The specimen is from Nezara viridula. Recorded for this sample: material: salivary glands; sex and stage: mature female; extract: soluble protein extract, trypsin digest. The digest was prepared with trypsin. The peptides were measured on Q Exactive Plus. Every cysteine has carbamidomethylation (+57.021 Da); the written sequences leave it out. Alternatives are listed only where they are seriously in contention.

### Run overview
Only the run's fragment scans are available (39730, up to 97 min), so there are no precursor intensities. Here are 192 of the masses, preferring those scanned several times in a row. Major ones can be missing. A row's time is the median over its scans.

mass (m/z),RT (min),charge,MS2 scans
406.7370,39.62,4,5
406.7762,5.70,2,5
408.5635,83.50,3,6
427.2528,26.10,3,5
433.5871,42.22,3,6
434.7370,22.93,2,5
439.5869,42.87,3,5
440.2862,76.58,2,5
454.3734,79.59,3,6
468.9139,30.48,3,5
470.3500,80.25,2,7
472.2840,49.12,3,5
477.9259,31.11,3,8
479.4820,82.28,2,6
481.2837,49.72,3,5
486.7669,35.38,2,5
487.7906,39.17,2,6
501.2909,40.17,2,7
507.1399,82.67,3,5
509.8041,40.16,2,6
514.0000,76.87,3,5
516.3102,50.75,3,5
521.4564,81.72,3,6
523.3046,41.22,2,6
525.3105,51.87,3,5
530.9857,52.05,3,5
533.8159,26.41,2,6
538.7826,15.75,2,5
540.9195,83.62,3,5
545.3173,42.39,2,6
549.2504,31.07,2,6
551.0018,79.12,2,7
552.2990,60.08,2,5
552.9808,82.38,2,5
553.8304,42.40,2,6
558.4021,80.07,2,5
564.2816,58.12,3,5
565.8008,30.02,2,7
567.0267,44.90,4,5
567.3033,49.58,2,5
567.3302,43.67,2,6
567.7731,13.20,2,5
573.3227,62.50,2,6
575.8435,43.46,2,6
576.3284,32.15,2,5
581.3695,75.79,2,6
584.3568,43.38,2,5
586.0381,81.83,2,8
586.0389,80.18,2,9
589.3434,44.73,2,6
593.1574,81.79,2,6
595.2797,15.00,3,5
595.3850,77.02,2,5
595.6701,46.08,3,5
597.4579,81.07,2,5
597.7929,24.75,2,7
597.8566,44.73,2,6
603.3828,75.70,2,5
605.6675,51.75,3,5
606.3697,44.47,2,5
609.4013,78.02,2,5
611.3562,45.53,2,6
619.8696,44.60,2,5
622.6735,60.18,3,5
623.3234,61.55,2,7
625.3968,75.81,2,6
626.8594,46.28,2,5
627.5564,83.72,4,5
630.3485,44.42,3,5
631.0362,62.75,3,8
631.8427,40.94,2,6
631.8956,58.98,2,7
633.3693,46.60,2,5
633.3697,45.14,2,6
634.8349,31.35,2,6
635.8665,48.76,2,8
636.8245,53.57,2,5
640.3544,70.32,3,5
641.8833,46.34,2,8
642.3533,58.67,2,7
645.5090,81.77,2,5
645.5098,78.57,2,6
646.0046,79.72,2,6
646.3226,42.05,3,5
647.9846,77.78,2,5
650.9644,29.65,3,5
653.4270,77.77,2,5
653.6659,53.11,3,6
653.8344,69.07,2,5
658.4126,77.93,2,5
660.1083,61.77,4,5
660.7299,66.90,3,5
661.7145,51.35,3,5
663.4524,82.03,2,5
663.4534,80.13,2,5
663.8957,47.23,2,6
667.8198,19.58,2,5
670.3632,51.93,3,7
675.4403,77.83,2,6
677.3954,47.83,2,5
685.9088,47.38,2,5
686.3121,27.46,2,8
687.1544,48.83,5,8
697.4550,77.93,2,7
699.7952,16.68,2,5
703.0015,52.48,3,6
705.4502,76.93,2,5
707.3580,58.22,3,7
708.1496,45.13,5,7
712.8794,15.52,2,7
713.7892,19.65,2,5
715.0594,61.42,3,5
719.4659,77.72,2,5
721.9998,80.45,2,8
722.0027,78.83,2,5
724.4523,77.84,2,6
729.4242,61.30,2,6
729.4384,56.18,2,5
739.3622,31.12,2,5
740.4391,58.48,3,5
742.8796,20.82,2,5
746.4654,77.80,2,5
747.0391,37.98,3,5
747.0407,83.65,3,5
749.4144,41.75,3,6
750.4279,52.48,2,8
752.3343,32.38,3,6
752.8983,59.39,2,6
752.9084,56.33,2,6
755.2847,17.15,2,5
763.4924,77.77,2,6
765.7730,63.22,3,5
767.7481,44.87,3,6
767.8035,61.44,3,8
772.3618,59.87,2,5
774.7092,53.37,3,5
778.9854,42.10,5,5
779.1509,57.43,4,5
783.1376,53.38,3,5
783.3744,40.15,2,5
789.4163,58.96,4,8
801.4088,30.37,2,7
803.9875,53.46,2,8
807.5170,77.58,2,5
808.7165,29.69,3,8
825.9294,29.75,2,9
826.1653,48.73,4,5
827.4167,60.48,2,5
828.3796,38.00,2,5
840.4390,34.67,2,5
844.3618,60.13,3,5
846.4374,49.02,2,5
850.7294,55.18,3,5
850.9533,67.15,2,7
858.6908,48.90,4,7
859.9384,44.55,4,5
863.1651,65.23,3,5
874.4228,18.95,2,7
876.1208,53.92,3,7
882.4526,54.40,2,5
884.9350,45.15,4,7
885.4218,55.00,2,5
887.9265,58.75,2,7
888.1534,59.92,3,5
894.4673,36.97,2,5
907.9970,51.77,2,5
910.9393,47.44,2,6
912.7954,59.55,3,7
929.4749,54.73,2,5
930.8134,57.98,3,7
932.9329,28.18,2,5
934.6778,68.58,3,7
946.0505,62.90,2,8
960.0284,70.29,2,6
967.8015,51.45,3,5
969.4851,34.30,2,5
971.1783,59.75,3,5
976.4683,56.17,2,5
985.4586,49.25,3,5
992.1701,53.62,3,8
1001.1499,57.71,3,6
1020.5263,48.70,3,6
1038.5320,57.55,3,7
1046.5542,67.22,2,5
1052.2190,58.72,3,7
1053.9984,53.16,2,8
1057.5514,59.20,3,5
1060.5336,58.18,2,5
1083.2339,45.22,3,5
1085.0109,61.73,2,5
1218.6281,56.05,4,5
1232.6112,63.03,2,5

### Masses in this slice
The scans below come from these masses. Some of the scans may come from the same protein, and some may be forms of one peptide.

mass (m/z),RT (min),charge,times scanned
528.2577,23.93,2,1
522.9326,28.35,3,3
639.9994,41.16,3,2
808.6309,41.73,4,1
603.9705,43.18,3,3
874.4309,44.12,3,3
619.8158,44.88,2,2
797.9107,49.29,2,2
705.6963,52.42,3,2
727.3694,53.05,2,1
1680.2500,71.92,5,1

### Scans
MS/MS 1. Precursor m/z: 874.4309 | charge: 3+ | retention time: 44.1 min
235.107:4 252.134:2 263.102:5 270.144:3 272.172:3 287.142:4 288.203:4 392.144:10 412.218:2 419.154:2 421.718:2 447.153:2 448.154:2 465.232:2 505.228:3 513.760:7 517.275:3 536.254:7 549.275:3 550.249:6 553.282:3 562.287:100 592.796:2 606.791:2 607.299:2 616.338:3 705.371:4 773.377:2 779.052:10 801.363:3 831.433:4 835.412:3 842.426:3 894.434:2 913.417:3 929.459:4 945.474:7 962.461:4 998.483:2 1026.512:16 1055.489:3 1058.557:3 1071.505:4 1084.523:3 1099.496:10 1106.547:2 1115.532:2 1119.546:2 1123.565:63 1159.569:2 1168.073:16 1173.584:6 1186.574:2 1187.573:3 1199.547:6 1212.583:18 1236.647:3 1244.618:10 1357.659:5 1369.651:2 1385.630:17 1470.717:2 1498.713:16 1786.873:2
Fragment assignments:
y2 +LR: 288.203
y6: 705.371
y7 +H: 842.426
y7²⁺: 421.718
y8 +S: 929.459
y8²⁺: 465.232
y9 +P: 1026.512
y9²⁺: 513.760
y10 +P: 1123.565
y10²⁺: 562.287
y11 +I: 1236.647
y16: 1786.873
y17²⁺ +H: 962.461
y21²⁺: 1119.546
y22²⁺ +P: 1168.073
y22³⁺: 779.052
b2 +(ac)-MI: 287.142
b8: 835.412
b10 +GY: 1055.489
b12 +SG: 1199.547
b13 +W: 1385.630
b14 +I: 1498.713
y10-NH3: 1106.547
y10-H2O²⁺: 553.282
y22-NH3²⁺: 1159.569
a14: 1470.717
internal PAT-H2O: 252.134
internal PAT: 270.144
internal PATAA: 412.218
internal PATAAH: 549.275
Candidates:
- (ac)-MIPATAAHGYSGWIPPSHCVGTLR: confident
From: Uncharacterized protein (NEZAVI_LOCUS11862, A0A9P0HJN3)

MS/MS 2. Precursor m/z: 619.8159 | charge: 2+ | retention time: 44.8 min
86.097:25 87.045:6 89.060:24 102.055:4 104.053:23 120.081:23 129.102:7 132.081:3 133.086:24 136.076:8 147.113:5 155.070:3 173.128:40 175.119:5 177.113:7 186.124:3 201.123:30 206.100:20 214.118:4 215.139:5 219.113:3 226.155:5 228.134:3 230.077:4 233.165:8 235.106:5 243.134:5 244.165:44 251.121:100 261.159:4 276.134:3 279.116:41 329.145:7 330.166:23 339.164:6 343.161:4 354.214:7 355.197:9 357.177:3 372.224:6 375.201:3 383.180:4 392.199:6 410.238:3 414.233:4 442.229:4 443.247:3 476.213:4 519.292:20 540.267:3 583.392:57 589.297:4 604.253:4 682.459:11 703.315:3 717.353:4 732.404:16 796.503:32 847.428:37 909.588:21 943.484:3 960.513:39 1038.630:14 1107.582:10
Fragment assignments:
y1 +K: 147.113
y2 +P: 244.165
y3 +Q: 372.224
y4 +F: 519.292
y6 +NV: 732.404
y7 +D: 847.428
y8 +L: 960.513
y9 +F: 1107.582
b2 +MF: 279.116
b3 +L: 392.199
y1-H2O: 129.102
y2-H2O: 226.155
y3-H2O: 354.214
y3-NH3: 355.197
y8-NH3: 943.484
b6-NH3: 703.315
a2: 251.121
internal NV-CO: 186.124
internal NV: 214.118
internal DN: 230.077
internal FL-CO: 233.165
internal FL: 261.159
internal FQ: 276.134
internal DNV: 329.145
internal LDN: 343.161
internal VFQ: 375.201
internal LDNV: 442.229
internal DNVF: 476.213
imm(L/I): 86.097
imm(M): 104.053
imm(F): 120.081
Candidates:
- MFLDNVFQPK: confident
From: Enoyl-CoA delta isomerase 1, mitochondrial (NEZAVI_LOCUS7894, A0A9P0MHI2)

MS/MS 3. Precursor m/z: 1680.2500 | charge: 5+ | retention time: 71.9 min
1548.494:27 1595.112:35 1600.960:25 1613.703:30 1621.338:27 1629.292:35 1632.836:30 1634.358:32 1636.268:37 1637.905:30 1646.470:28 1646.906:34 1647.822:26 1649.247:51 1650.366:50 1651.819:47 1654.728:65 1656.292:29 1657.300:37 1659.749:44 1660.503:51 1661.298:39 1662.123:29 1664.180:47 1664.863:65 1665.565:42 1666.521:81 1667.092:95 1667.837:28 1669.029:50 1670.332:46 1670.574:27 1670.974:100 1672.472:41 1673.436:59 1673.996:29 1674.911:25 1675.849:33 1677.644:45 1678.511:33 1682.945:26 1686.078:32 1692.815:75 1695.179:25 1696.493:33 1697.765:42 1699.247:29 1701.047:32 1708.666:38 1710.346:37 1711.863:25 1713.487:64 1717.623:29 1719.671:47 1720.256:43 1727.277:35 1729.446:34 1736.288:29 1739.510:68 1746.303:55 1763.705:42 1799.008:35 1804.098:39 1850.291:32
Fragment assignments: none
Candidates: no peptide assigned

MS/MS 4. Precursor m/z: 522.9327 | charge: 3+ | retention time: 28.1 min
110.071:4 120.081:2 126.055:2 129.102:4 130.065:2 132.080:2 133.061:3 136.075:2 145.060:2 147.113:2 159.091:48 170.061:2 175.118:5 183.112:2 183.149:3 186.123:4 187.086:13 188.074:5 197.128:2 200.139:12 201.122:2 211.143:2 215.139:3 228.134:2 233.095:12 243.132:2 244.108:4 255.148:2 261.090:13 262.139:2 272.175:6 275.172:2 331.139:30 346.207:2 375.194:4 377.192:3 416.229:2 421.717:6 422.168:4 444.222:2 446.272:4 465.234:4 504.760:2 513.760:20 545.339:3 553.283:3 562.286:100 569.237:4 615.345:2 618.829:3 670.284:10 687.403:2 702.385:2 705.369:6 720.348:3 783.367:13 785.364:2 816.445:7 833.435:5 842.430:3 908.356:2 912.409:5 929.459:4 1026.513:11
Against scan 1, the neutral mass is about 1054.49 Da lighter. Recurring here: scan 1's y6, y7, y7²⁺, y8, y8²⁺, y9, y9²⁺ and y10²⁺. Shifted by that mass: scan 1's b13 to 331.139 (b3 here), b14 to 444.222 (b4 here).
Fragment assignments:
y1 +R: 175.118
y4 +GTL: 446.272
y5 +V: 545.339
y6 +C: 705.369
y7 +H: 842.430
y7²⁺: 421.717
y8 +S: 929.459
y8²⁺: 465.234
y9 +P: 1026.513
y9²⁺: 513.760
y10²⁺ +P: 562.286
y11²⁺ +I: 618.829
b2 +SG: 145.060
b3 +W: 331.139
b4 +I: 444.222
y3-H2O²⁺: 186.123
y9-H2O²⁺: 504.760
y10-H2O²⁺: 553.283
a4: 416.229
internal IP-CO: 183.149
internal TL-H2O: 197.128
internal IP: 211.143
internal TL: 215.139
internal GW: 244.108
imm(H): 110.071
imm(W): 159.091
Candidates:
- SGWIPPSHCVGTLR: confident
From: Uncharacterized protein (NEZAVI_LOCUS11862, A0A9P0HJN3)

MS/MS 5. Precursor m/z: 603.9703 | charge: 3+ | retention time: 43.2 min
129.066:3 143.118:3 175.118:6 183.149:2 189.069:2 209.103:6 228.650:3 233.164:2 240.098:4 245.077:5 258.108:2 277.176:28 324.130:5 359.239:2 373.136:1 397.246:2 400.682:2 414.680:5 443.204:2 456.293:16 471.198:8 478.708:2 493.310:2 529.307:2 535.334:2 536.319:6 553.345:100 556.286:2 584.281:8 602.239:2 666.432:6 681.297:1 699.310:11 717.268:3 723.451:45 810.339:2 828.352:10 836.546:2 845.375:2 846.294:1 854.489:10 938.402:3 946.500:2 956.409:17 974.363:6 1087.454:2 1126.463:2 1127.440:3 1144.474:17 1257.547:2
Fragment assignments:
y1 +R: 175.118
y3 +LA: 359.239
y4 +P: 456.293
y4²⁺: 228.650
y5 +P: 553.345
y5²⁺: 277.176
y6 +L: 666.432
y7 +G: 723.451
y8 +M: 854.489
b2 +AH: 209.103
b3 +D: 324.130
b4 +F: 471.198
b5 +L: 584.281
b6 +D: 699.310
b7 +E: 828.352
b7²⁺: 414.680
b8 +Q: 956.409
b8²⁺: 478.708
b9 +M: 1087.454
b10 +G: 1144.474
b11 +L: 1257.547
y5-NH3: 536.319
b6-H2O: 681.297
b7-H2O: 810.339
b8-H2O: 938.402
b10-H2O: 1126.463
b10-NH3: 1127.440
a4: 443.204
a5: 556.286
internal MG: 189.069
internal EQ-H2O: 240.098
internal DE: 245.077
internal EQ: 258.108
internal DEQ: 373.136
Candidates:
- AHDFLDEQMGLPPLAR: confident
From: Enoyl-CoA delta isomerase 1, mitochondrial (NEZAVI_LOCUS7894, A0A9P0MHI2)

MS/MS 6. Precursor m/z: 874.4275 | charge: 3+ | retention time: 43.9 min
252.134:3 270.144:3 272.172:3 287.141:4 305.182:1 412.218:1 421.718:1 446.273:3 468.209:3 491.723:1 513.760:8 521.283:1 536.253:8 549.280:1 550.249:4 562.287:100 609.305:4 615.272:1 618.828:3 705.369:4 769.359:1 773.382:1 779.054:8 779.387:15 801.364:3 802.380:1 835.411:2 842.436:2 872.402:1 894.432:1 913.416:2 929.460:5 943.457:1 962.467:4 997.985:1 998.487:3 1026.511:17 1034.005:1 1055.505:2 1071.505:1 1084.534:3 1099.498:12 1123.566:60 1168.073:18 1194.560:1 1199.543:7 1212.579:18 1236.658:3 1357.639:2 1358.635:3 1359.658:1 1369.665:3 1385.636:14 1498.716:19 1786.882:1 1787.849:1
Same precursor as scan 1 and at about the same time. Recurring here: that scan's y9²⁺, y10, y10²⁺, y11, y16, y17²⁺, y22²⁺ and y22³⁺.
Fragment assignments:
y4: 446.273
y6 +CV: 705.369
y7 +H: 842.436
y7²⁺: 421.718
y8 +S: 929.460
y9 +P: 1026.511
y9²⁺: 513.760
y10 +P: 1123.566
y10²⁺: 562.287
y11 +I: 1236.658
y11²⁺: 618.828
y16: 1786.882
y17²⁺ +H: 962.467
y18²⁺ +A: 997.985
y22²⁺: 1168.073
y22³⁺: 779.054
b2 +(ac)-MI: 287.141
b8: 835.411
b10 +GY: 1055.505
b12 +SG: 1199.543
b13 +W: 1385.636
b14 +I: 1498.716
b6-H2O: 609.305
a13: 1357.639
internal PAT-H2O: 252.134
internal PAT: 270.144
internal PATAA: 412.218
internal PATAAH: 549.280
y22³⁺ 13C: 779.387
y18²⁺ 13C: 998.487
Candidates:
- (ac)-MIPATAAHGYSGWIPPSHCVGTLR: confident
From: Uncharacterized protein (NEZAVI_LOCUS11862, A0A9P0HJN3)

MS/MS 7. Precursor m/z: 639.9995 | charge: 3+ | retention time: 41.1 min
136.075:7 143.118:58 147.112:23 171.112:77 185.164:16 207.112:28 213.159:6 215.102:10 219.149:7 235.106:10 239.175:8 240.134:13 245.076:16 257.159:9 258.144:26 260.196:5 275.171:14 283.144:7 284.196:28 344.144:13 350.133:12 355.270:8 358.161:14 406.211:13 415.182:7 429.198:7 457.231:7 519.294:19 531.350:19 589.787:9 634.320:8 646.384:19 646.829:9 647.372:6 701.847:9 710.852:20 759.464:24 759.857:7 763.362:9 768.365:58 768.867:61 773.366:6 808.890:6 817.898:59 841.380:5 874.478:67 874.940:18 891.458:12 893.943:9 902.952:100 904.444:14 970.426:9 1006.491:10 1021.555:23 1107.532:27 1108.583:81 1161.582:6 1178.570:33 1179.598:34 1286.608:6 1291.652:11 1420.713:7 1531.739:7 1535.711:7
Fragment assignments:
y1 +K: 147.112
y2 +Q: 275.171
y3 +M: 406.211
y4 +L: 519.294
y5 +D: 634.320
y6 +E: 763.362
y7 +K: 891.458
y8 +D: 1006.491
y9 +T: 1107.532
y10 +A: 1178.570
y10²⁺: 589.787
y11 +L: 1291.652
y12²⁺ +E: 710.852
y13 +D: 1535.711
y13²⁺: 768.365
y14²⁺ +V: 817.898
y16²⁺ +GL: 902.952
b2 +IG: 171.112
b3 +L: 284.196
y2-H2O: 257.159
y2-NH3: 258.144
y12-H2O²⁺: 701.847
y13-NH3²⁺: 759.857
y14-H2O²⁺: 808.890
y16-H2O²⁺: 893.943
a2: 143.118
internal LV-CO: 185.164
internal LV: 213.159
internal VD: 215.102
internal DE: 245.076
internal VDE: 344.144
internal DEL: 358.161
internal DELA: 429.198
internal LVDE: 457.231
y13²⁺ 13C: 768.867
Candidates:
- IGLVDELATDKEDLMQK: confident
From: Enoyl-CoA delta isomerase 1, mitochondrial (NEZAVI_LOCUS7894, A0A9P0MHI2)
Probably mixed in: VASFDLDGTLIK (2+, m/z 639.85): y2 260.196, y5 531.350, y7 759.464, y9 1021.555, y10 1108.583

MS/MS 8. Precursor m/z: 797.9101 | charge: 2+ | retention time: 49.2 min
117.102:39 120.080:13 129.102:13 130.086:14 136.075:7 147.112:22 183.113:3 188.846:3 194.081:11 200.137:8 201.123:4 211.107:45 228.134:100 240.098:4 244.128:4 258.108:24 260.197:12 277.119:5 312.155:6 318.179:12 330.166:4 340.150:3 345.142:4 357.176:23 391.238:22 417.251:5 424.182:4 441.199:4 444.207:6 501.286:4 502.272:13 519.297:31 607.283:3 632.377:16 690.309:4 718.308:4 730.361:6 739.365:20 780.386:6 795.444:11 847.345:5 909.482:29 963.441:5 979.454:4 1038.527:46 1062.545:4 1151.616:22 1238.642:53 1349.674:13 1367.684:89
Fragment assignments:
y1 +K: 147.112
y2 +L: 260.197
y3 +M: 391.238
y4 +Q: 519.297
y5 +I: 632.377
y6 +Y: 795.444
y7 +N: 909.482
y8 +E: 1038.527
y9 +L: 1151.616
y10 +S: 1238.642
y11 +E: 1367.684
b2 +VQ: 228.134
b3 +E: 357.176
b4 +S: 444.207
b8: 963.441
y1-H2O: 129.102
y1-NH3: 130.086
y4-H2O: 501.286
y4-NH3: 502.272
y11-H2O: 1349.674
y12-H2O²⁺: 739.365
b2-NH3: 211.107
b3-NH3: 340.150
a2: 200.137
internal SL-H2O: 183.113
internal SL: 201.123
internal QE-H2O: 240.098
internal QE: 258.108
internal ESL-H2O: 312.155
internal ESL: 330.166
internal QES: 345.142
imm(Y): 136.075
Candidates:
- VQESLENYIQMLK: confident
From: Enoyl-CoA delta isomerase 1, mitochondrial (NEZAVI_LOCUS7894, A0A9P0MHI2)

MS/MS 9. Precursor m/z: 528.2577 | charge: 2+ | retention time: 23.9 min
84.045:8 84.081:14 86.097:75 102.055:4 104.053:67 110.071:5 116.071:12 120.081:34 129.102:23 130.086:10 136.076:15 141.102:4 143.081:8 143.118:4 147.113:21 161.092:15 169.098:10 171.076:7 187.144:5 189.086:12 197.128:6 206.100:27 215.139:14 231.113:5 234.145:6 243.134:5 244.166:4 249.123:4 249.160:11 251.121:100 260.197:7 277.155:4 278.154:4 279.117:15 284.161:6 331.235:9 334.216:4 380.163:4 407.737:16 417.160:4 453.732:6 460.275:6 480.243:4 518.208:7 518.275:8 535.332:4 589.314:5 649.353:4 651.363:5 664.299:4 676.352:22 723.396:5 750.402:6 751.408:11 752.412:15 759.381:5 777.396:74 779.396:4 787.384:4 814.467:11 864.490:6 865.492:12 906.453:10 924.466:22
Fragment assignments:
y1 +K: 147.113
y2 +L: 260.197
y3 +A: 331.235
y4 +E: 460.275
y5 +E: 589.314
y6 +S: 676.352
y7 +T: 777.396
y8 +F: 924.466
b2 +MF: 279.117
b3 +T: 380.163
y1-H2O: 129.102
y1-NH3: 130.086
y7-H2O: 759.381
y8-H2O: 906.453
y8-H2O²⁺: 453.732
a2: 251.121
internal TS-CO: 161.092
internal TS-H2O: 171.076
internal TS: 189.086
internal FT-H2O: 231.113
internal FT: 249.123
internal SEEA: 417.160
imm(E-H2O): 84.045
imm(K-NH3): 84.081
imm(L/I): 86.097
imm(E): 102.055
imm(M): 104.053
imm(F): 120.081
Candidates:
- MFTSEEALK: confident
From: Enoyl-CoA delta isomerase 1, mitochondrial (NEZAVI_LOCUS7894, A0A9P0MHI2)

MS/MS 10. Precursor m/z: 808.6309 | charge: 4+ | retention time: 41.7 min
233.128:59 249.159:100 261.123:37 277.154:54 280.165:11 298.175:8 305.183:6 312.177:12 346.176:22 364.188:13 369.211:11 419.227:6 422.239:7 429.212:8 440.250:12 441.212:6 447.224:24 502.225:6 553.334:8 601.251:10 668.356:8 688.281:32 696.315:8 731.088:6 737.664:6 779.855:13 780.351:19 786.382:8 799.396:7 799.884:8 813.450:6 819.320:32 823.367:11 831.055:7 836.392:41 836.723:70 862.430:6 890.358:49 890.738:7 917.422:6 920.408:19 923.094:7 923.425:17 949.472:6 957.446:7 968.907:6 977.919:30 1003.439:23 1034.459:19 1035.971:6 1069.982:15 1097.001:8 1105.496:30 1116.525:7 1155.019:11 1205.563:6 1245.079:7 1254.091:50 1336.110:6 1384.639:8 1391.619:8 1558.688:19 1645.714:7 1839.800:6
Fragment assignments:
y2 +HR: 312.177
y3 +E: 441.212
y4 +C: 601.251
y5 +S: 688.281
y6 +M: 819.320
y7 +A: 890.358
y8 +L: 1003.439
y8²⁺: 502.225
y9 +L: 1116.525
y14: 1558.688
y14²⁺: 779.855
y15 +S: 1645.714
y15²⁺: 823.367
y17 +GH: 1839.800
y17²⁺: 920.408
y18²⁺ +N(deam): 977.919
y19²⁺ +I: 1034.459
y20²⁺ +A: 1069.982
y21²⁺ +A: 1105.496
y22²⁺ +V: 1155.019
y23²⁺ +T: 1205.563
y24²⁺ +P: 1254.091
y24³⁺: 836.392
y25³⁺ +Y: 890.738
y26³⁺ +P: 923.094
b2 +LY: 277.154
b3 +S: 364.188
y18-H2O²⁺: 968.907
y24-H2O²⁺: 1245.079
b3-H2O: 346.176
b4-H2O: 447.224
a2: 249.159
internal PY-CO: 233.128
internal PY: 261.123
internal PTV-H2O: 280.165
internal PTV: 298.175
internal PTVA: 369.211
internal PTVAA: 440.250
internal PTVAAI: 553.334
y14²⁺ 13C: 780.351
y24³⁺ 13C: 836.723
y26³⁺ 13C: 923.425
Candidates:
- LYSTPYPTVAAIN(deam)GHSPAGGCLLAMSCEHR: confident
From: Enoyl-CoA delta isomerase 1, mitochondrial (NEZAVI_LOCUS7894, A0A9P0MHI2)

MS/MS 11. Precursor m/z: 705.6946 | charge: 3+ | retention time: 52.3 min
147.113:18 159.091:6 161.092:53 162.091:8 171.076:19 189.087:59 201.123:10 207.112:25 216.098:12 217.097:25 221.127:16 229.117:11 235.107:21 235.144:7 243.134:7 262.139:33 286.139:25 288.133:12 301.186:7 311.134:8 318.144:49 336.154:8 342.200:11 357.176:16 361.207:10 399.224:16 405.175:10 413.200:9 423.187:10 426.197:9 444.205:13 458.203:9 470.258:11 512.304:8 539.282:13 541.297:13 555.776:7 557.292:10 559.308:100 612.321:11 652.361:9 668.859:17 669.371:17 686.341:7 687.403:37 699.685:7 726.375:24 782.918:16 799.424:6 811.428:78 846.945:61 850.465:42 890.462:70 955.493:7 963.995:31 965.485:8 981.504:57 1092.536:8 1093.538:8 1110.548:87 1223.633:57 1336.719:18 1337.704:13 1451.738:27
Fragment assignments:
y1 +K: 147.113
y2 +D: 262.139
y3 +V: 361.207
y5 +PT: 559.308
y6 +K: 687.403
y7 +Y: 850.465
y8 +M: 981.504
y9 +E: 1110.548
y9²⁺: 555.776
y10 +L: 1223.633
y10²⁺: 612.321
y11 +L: 1336.719
y11²⁺: 668.859
y12 +D: 1451.738
y12²⁺: 726.375
y13²⁺ +L: 782.918
y14²⁺ +G: 811.428
y15²⁺ +A: 846.945
y16²⁺ +S: 890.462
y17²⁺ +F: 963.995
b2 +ST: 189.087
b3 +F: 336.154
b4 +S: 423.187
y5-H2O: 541.297
y9-H2O: 1092.536
b2-H2O: 171.076
b3-H2O: 318.144
b4-H2O: 405.175
a2: 161.092
precursor-H2O³⁺: 699.685
internal TV: 201.123
internal FS-CO: 207.112
internal SAG: 216.098
internal FS-H2O: 217.097
internal LD: 229.117
internal FS: 235.107
internal LE: 243.134
internal GLD: 286.139
internal LDL: 342.200
internal AGLD: 357.176
internal GLDL: 399.224
internal PTVD: 413.200
y9-H2O 13C: 1093.538
Candidates:
- STFSAGLDLLEMYKPTVDK: confident
From: Enoyl-CoA delta isomerase 1, mitochondrial (NEZAVI_LOCUS7894, A0A9P0MHI2)

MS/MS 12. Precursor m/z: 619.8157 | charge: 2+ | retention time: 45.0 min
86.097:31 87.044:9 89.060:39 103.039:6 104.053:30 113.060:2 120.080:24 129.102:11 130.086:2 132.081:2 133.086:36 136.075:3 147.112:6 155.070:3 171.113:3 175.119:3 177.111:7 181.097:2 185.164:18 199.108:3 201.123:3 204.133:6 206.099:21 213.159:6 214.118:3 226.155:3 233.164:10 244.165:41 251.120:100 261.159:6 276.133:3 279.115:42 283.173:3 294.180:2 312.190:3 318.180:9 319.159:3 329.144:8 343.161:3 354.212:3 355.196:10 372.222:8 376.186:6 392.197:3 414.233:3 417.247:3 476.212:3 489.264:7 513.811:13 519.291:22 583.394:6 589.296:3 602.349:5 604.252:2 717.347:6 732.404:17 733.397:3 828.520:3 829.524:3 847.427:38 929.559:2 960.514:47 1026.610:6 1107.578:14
Same precursor as scan 2 and at about the same time. The peaks in common include scan 2's y1, y2, y3, y4, y6, y7, y8 and y9.
Fragment assignments:
y1 +K: 147.112
y2 +P: 244.165
y3 +Q: 372.222
y4 +F: 519.291
y6 +NV: 732.404
y7 +D: 847.427
y8 +L: 960.514
y9 +F: 1107.578
b2 +MF: 279.115
b3 +L: 392.197
y1-H2O: 129.102
y1-NH3: 130.086
y2-H2O: 226.155
y3-H2O: 354.212
y3-NH3: 355.196
a2: 251.120
internal NV: 214.118
internal FL-CO: 233.164
internal FL: 261.159
internal FQ: 276.133
internal DNV: 329.144
internal LDN: 343.161
internal FLD: 376.186
internal DNVF: 476.212
imm(L/I): 86.097
imm(M): 104.053
imm(F): 120.080
Candidates:
- MFLDNVFQPK: confident
From: Enoyl-CoA delta isomerase 1, mitochondrial (NEZAVI_LOCUS7894, A0A9P0MHI2)

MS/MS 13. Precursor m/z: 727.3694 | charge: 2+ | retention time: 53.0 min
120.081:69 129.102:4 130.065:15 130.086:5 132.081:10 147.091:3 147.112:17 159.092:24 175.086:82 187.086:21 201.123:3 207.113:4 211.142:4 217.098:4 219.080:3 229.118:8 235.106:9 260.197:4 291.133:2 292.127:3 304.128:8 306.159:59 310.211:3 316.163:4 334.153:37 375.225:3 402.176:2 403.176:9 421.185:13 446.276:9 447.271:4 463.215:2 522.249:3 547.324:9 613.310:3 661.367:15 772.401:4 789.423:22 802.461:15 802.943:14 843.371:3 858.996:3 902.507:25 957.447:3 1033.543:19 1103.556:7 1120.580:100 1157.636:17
Fragment assignments:
y1 +K: 147.112
y2 +I: 260.197
y3 +W: 446.276
y4 +T: 547.324
y5 +N: 661.367
y6 +Q: 789.423
y7 +L: 902.507
y8 +M: 1033.543
y9 +S: 1120.580
b2 +FW: 334.153
b3 +S: 421.185
y1-H2O: 129.102
y1-NH3: 130.086
y6-NH3: 772.401
y9-NH3: 1103.556
b3-H2O: 403.176
a2: 306.159
internal SM: 219.080
internal NTW: 402.176
imm(F): 120.081
imm(W): 159.092
Candidates:
- FWSMLQNTWIK: confident
From: Enoyl-CoA delta isomerase 1, mitochondrial (NEZAVI_LOCUS7894, A0A9P0MHI2)

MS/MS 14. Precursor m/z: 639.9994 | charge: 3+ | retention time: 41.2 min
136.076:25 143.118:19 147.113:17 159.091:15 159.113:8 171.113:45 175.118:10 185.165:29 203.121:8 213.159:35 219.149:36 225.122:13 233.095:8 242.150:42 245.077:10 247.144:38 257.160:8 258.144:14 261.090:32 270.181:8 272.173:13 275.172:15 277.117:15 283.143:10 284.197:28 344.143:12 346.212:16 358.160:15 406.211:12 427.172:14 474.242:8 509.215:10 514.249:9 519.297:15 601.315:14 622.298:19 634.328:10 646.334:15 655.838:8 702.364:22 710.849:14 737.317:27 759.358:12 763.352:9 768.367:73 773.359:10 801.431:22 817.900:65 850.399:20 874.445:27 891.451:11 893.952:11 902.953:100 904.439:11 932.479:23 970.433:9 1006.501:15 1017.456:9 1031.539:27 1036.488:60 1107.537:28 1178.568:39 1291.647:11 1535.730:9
The same precursor as scan 7 and at about the same time. Shared peaks include that scan's y9, y10, y11, y12²⁺, y13, y13²⁺, y14²⁺ and y16²⁺.
Fragment assignments:
y1 +K: 147.113
y2 +Q: 275.172
y3 +M: 406.211
y4 +L: 519.297
y5 +D: 634.328
y7 +KE: 891.451
y8 +D: 1006.501
y9 +T: 1107.537
y10 +A: 1178.568
y11 +L: 1291.647
y11²⁺: 646.334
y12²⁺ +E: 710.849
y13 +D: 1535.730
y13²⁺: 768.367
y14²⁺ +V: 817.900
y15²⁺ +L: 874.445
y16²⁺ +G: 902.953
b2 +IG: 171.113
b3 +L: 284.197
y2-H2O: 257.160
y2-NH3: 258.144
y13-H2O²⁺: 759.358
y16-H2O²⁺: 893.952
a2: 143.118
internal LV-CO: 185.165
internal LV: 213.159
internal DE: 245.077
internal GLV: 270.181
internal VDE: 344.143
internal DEL: 358.160
Candidates:
- IGLVDELATDKEDLMQK: confident
From: Enoyl-CoA delta isomerase 1, mitochondrial (NEZAVI_LOCUS7894, A0A9P0MHI2)

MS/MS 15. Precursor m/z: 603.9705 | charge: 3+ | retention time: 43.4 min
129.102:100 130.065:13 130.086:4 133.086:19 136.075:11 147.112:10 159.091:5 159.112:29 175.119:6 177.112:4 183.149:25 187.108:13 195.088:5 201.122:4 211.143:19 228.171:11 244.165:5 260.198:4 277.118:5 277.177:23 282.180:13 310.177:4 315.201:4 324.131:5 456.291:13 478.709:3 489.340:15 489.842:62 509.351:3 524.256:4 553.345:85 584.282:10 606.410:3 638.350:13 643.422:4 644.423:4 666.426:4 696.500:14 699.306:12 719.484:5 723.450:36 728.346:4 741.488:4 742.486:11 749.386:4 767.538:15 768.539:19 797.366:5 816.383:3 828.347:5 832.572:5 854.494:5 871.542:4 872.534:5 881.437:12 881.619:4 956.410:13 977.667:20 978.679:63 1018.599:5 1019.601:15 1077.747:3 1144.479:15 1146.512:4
Same precursor as scan 5 and at about the same time. Shared peaks include that scan's b10, y1, y4, y5, y5²⁺, y6, y7 and y8.
Fragment assignments:
y1 +R: 175.119
y4 +PLA: 456.291
y5 +P: 553.345
y5²⁺: 277.177
y6 +L: 666.426
y7 +G: 723.450
y8 +M: 854.494
b3 +AHD: 324.131
b5 +FL: 584.282
b6 +D: 699.306
b7 +E: 828.347
b8 +Q: 956.410
b8²⁺: 478.709
b10 +MG: 1144.479
internal PLA: 282.180
Candidates:
- AHDFLDEQMGLPPLAR: confident
From: Enoyl-CoA delta isomerase 1, mitochondrial (NEZAVI_LOCUS7894, A0A9P0MHI2)

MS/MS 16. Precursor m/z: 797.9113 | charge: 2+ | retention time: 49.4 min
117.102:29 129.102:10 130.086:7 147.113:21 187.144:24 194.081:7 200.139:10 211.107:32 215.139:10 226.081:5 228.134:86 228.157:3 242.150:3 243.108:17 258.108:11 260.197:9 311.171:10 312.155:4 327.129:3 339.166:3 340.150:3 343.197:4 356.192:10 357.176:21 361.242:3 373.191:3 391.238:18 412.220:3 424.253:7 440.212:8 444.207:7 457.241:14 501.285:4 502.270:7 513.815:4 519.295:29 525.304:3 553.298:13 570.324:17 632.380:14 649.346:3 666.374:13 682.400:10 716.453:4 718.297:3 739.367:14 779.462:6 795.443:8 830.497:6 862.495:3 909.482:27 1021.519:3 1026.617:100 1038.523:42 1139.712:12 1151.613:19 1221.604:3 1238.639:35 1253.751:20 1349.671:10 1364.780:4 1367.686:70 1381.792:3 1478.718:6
The same precursor as scan 8 and at about the same time. Recurring here: that scan's y4, y5, y6, y7, y8, y9, y10 and y11.
Fragment assignments:
y1 +K: 147.113
y2 +L: 260.197
y3 +M: 391.238
y4 +Q: 519.295
y5 +I: 632.380
y6 +Y: 795.443
y7 +N: 909.482
y8 +E: 1038.523
y9 +L: 1151.613
y10 +S: 1238.639
y11 +E: 1367.686
b2 +VQ: 228.134
b3 +E: 357.176
b4 +S: 444.207
y1-H2O: 129.102
y1-NH3: 130.086
y4-H2O: 501.285
y4-NH3: 502.270
y11-H2O: 1349.671
y12-NH3: 1478.718
y12-H2O²⁺: 739.367
b2-NH3: 211.107
b3-H2O: 339.166
b3-NH3: 340.150
a2: 200.139
internal IQ: 242.150
internal QE: 258.108
internal IQM: 373.191
Candidates:
- VQESLENYIQMLK: confident
From: Enoyl-CoA delta isomerase 1, mitochondrial (NEZAVI_LOCUS7894, A0A9P0MHI2)
Probably mixed in: TLQNLPVNLEILTK (2+, m/z 798.47): b2 215.139, b3 343.197, y3 361.242, b4 457.241, b5 570.324, y6 716.453, y7 830.497, y9 1026.617, y11 1253.751

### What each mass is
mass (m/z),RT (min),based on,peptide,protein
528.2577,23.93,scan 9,MFTSEEALK,"Enoyl-CoA delta isomerase 1, mitochondrial (A0A9P0MHI2)"
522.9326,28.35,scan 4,SGWIPPSHCVGTLR,Uncharacterized protein (A0A9P0HJN3)
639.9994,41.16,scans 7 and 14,IGLVDELATDKEDLMQK,"Enoyl-CoA delta isomerase 1, mitochondrial (A0A9P0MHI2)"
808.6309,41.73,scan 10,LYSTPYPTVAAIN(deam)GHSPAGGCLLAMSCEHR,"Enoyl-CoA delta isomerase 1, mitochondrial (A0A9P0MHI2)"
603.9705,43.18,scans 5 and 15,AHDFLDEQMGLPPLAR,"Enoyl-CoA delta isomerase 1, mitochondrial (A0A9P0MHI2)"
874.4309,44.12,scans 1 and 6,(ac)-MIPATAAHGYSGWIPPSHCVGTLR,Uncharacterized protein (A0A9P0HJN3)
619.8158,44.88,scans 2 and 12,MFLDNVFQPK,"Enoyl-CoA delta isomerase 1, mitochondrial (A0A9P0MHI2)"
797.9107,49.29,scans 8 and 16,VQESLENYIQMLK,"Enoyl-CoA delta isomerase 1, mitochondrial (A0A9P0MHI2)"
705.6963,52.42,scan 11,STFSAGLDLLEMYKPTVDK,"Enoyl-CoA delta isomerase 1, mitochondrial (A0A9P0MHI2)"
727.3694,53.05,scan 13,FWSMLQNTWIK,"Enoyl-CoA delta isomerase 1, mitochondrial (A0A9P0MHI2)"
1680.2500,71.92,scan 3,unknown,-

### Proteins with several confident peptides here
- Scans 1, 4 and 6: 2 peptides of Uncharacterized protein (NEZAVI_LOCUS11862, A0A9P0HJN3). These scans cover residues 1-24 of its 163 residues.
- Scans 2, 5, 7, 8, 9, 10, 11, 12, 13, 14, 15 and 16: 8 peptides of Enoyl-CoA delta isomerase 1, mitochondrial (NEZAVI_LOCUS7894, A0A9P0MHI2). These scans cover residues 80-98, 102-142, 187-228 and 253-275 of its 277 residues.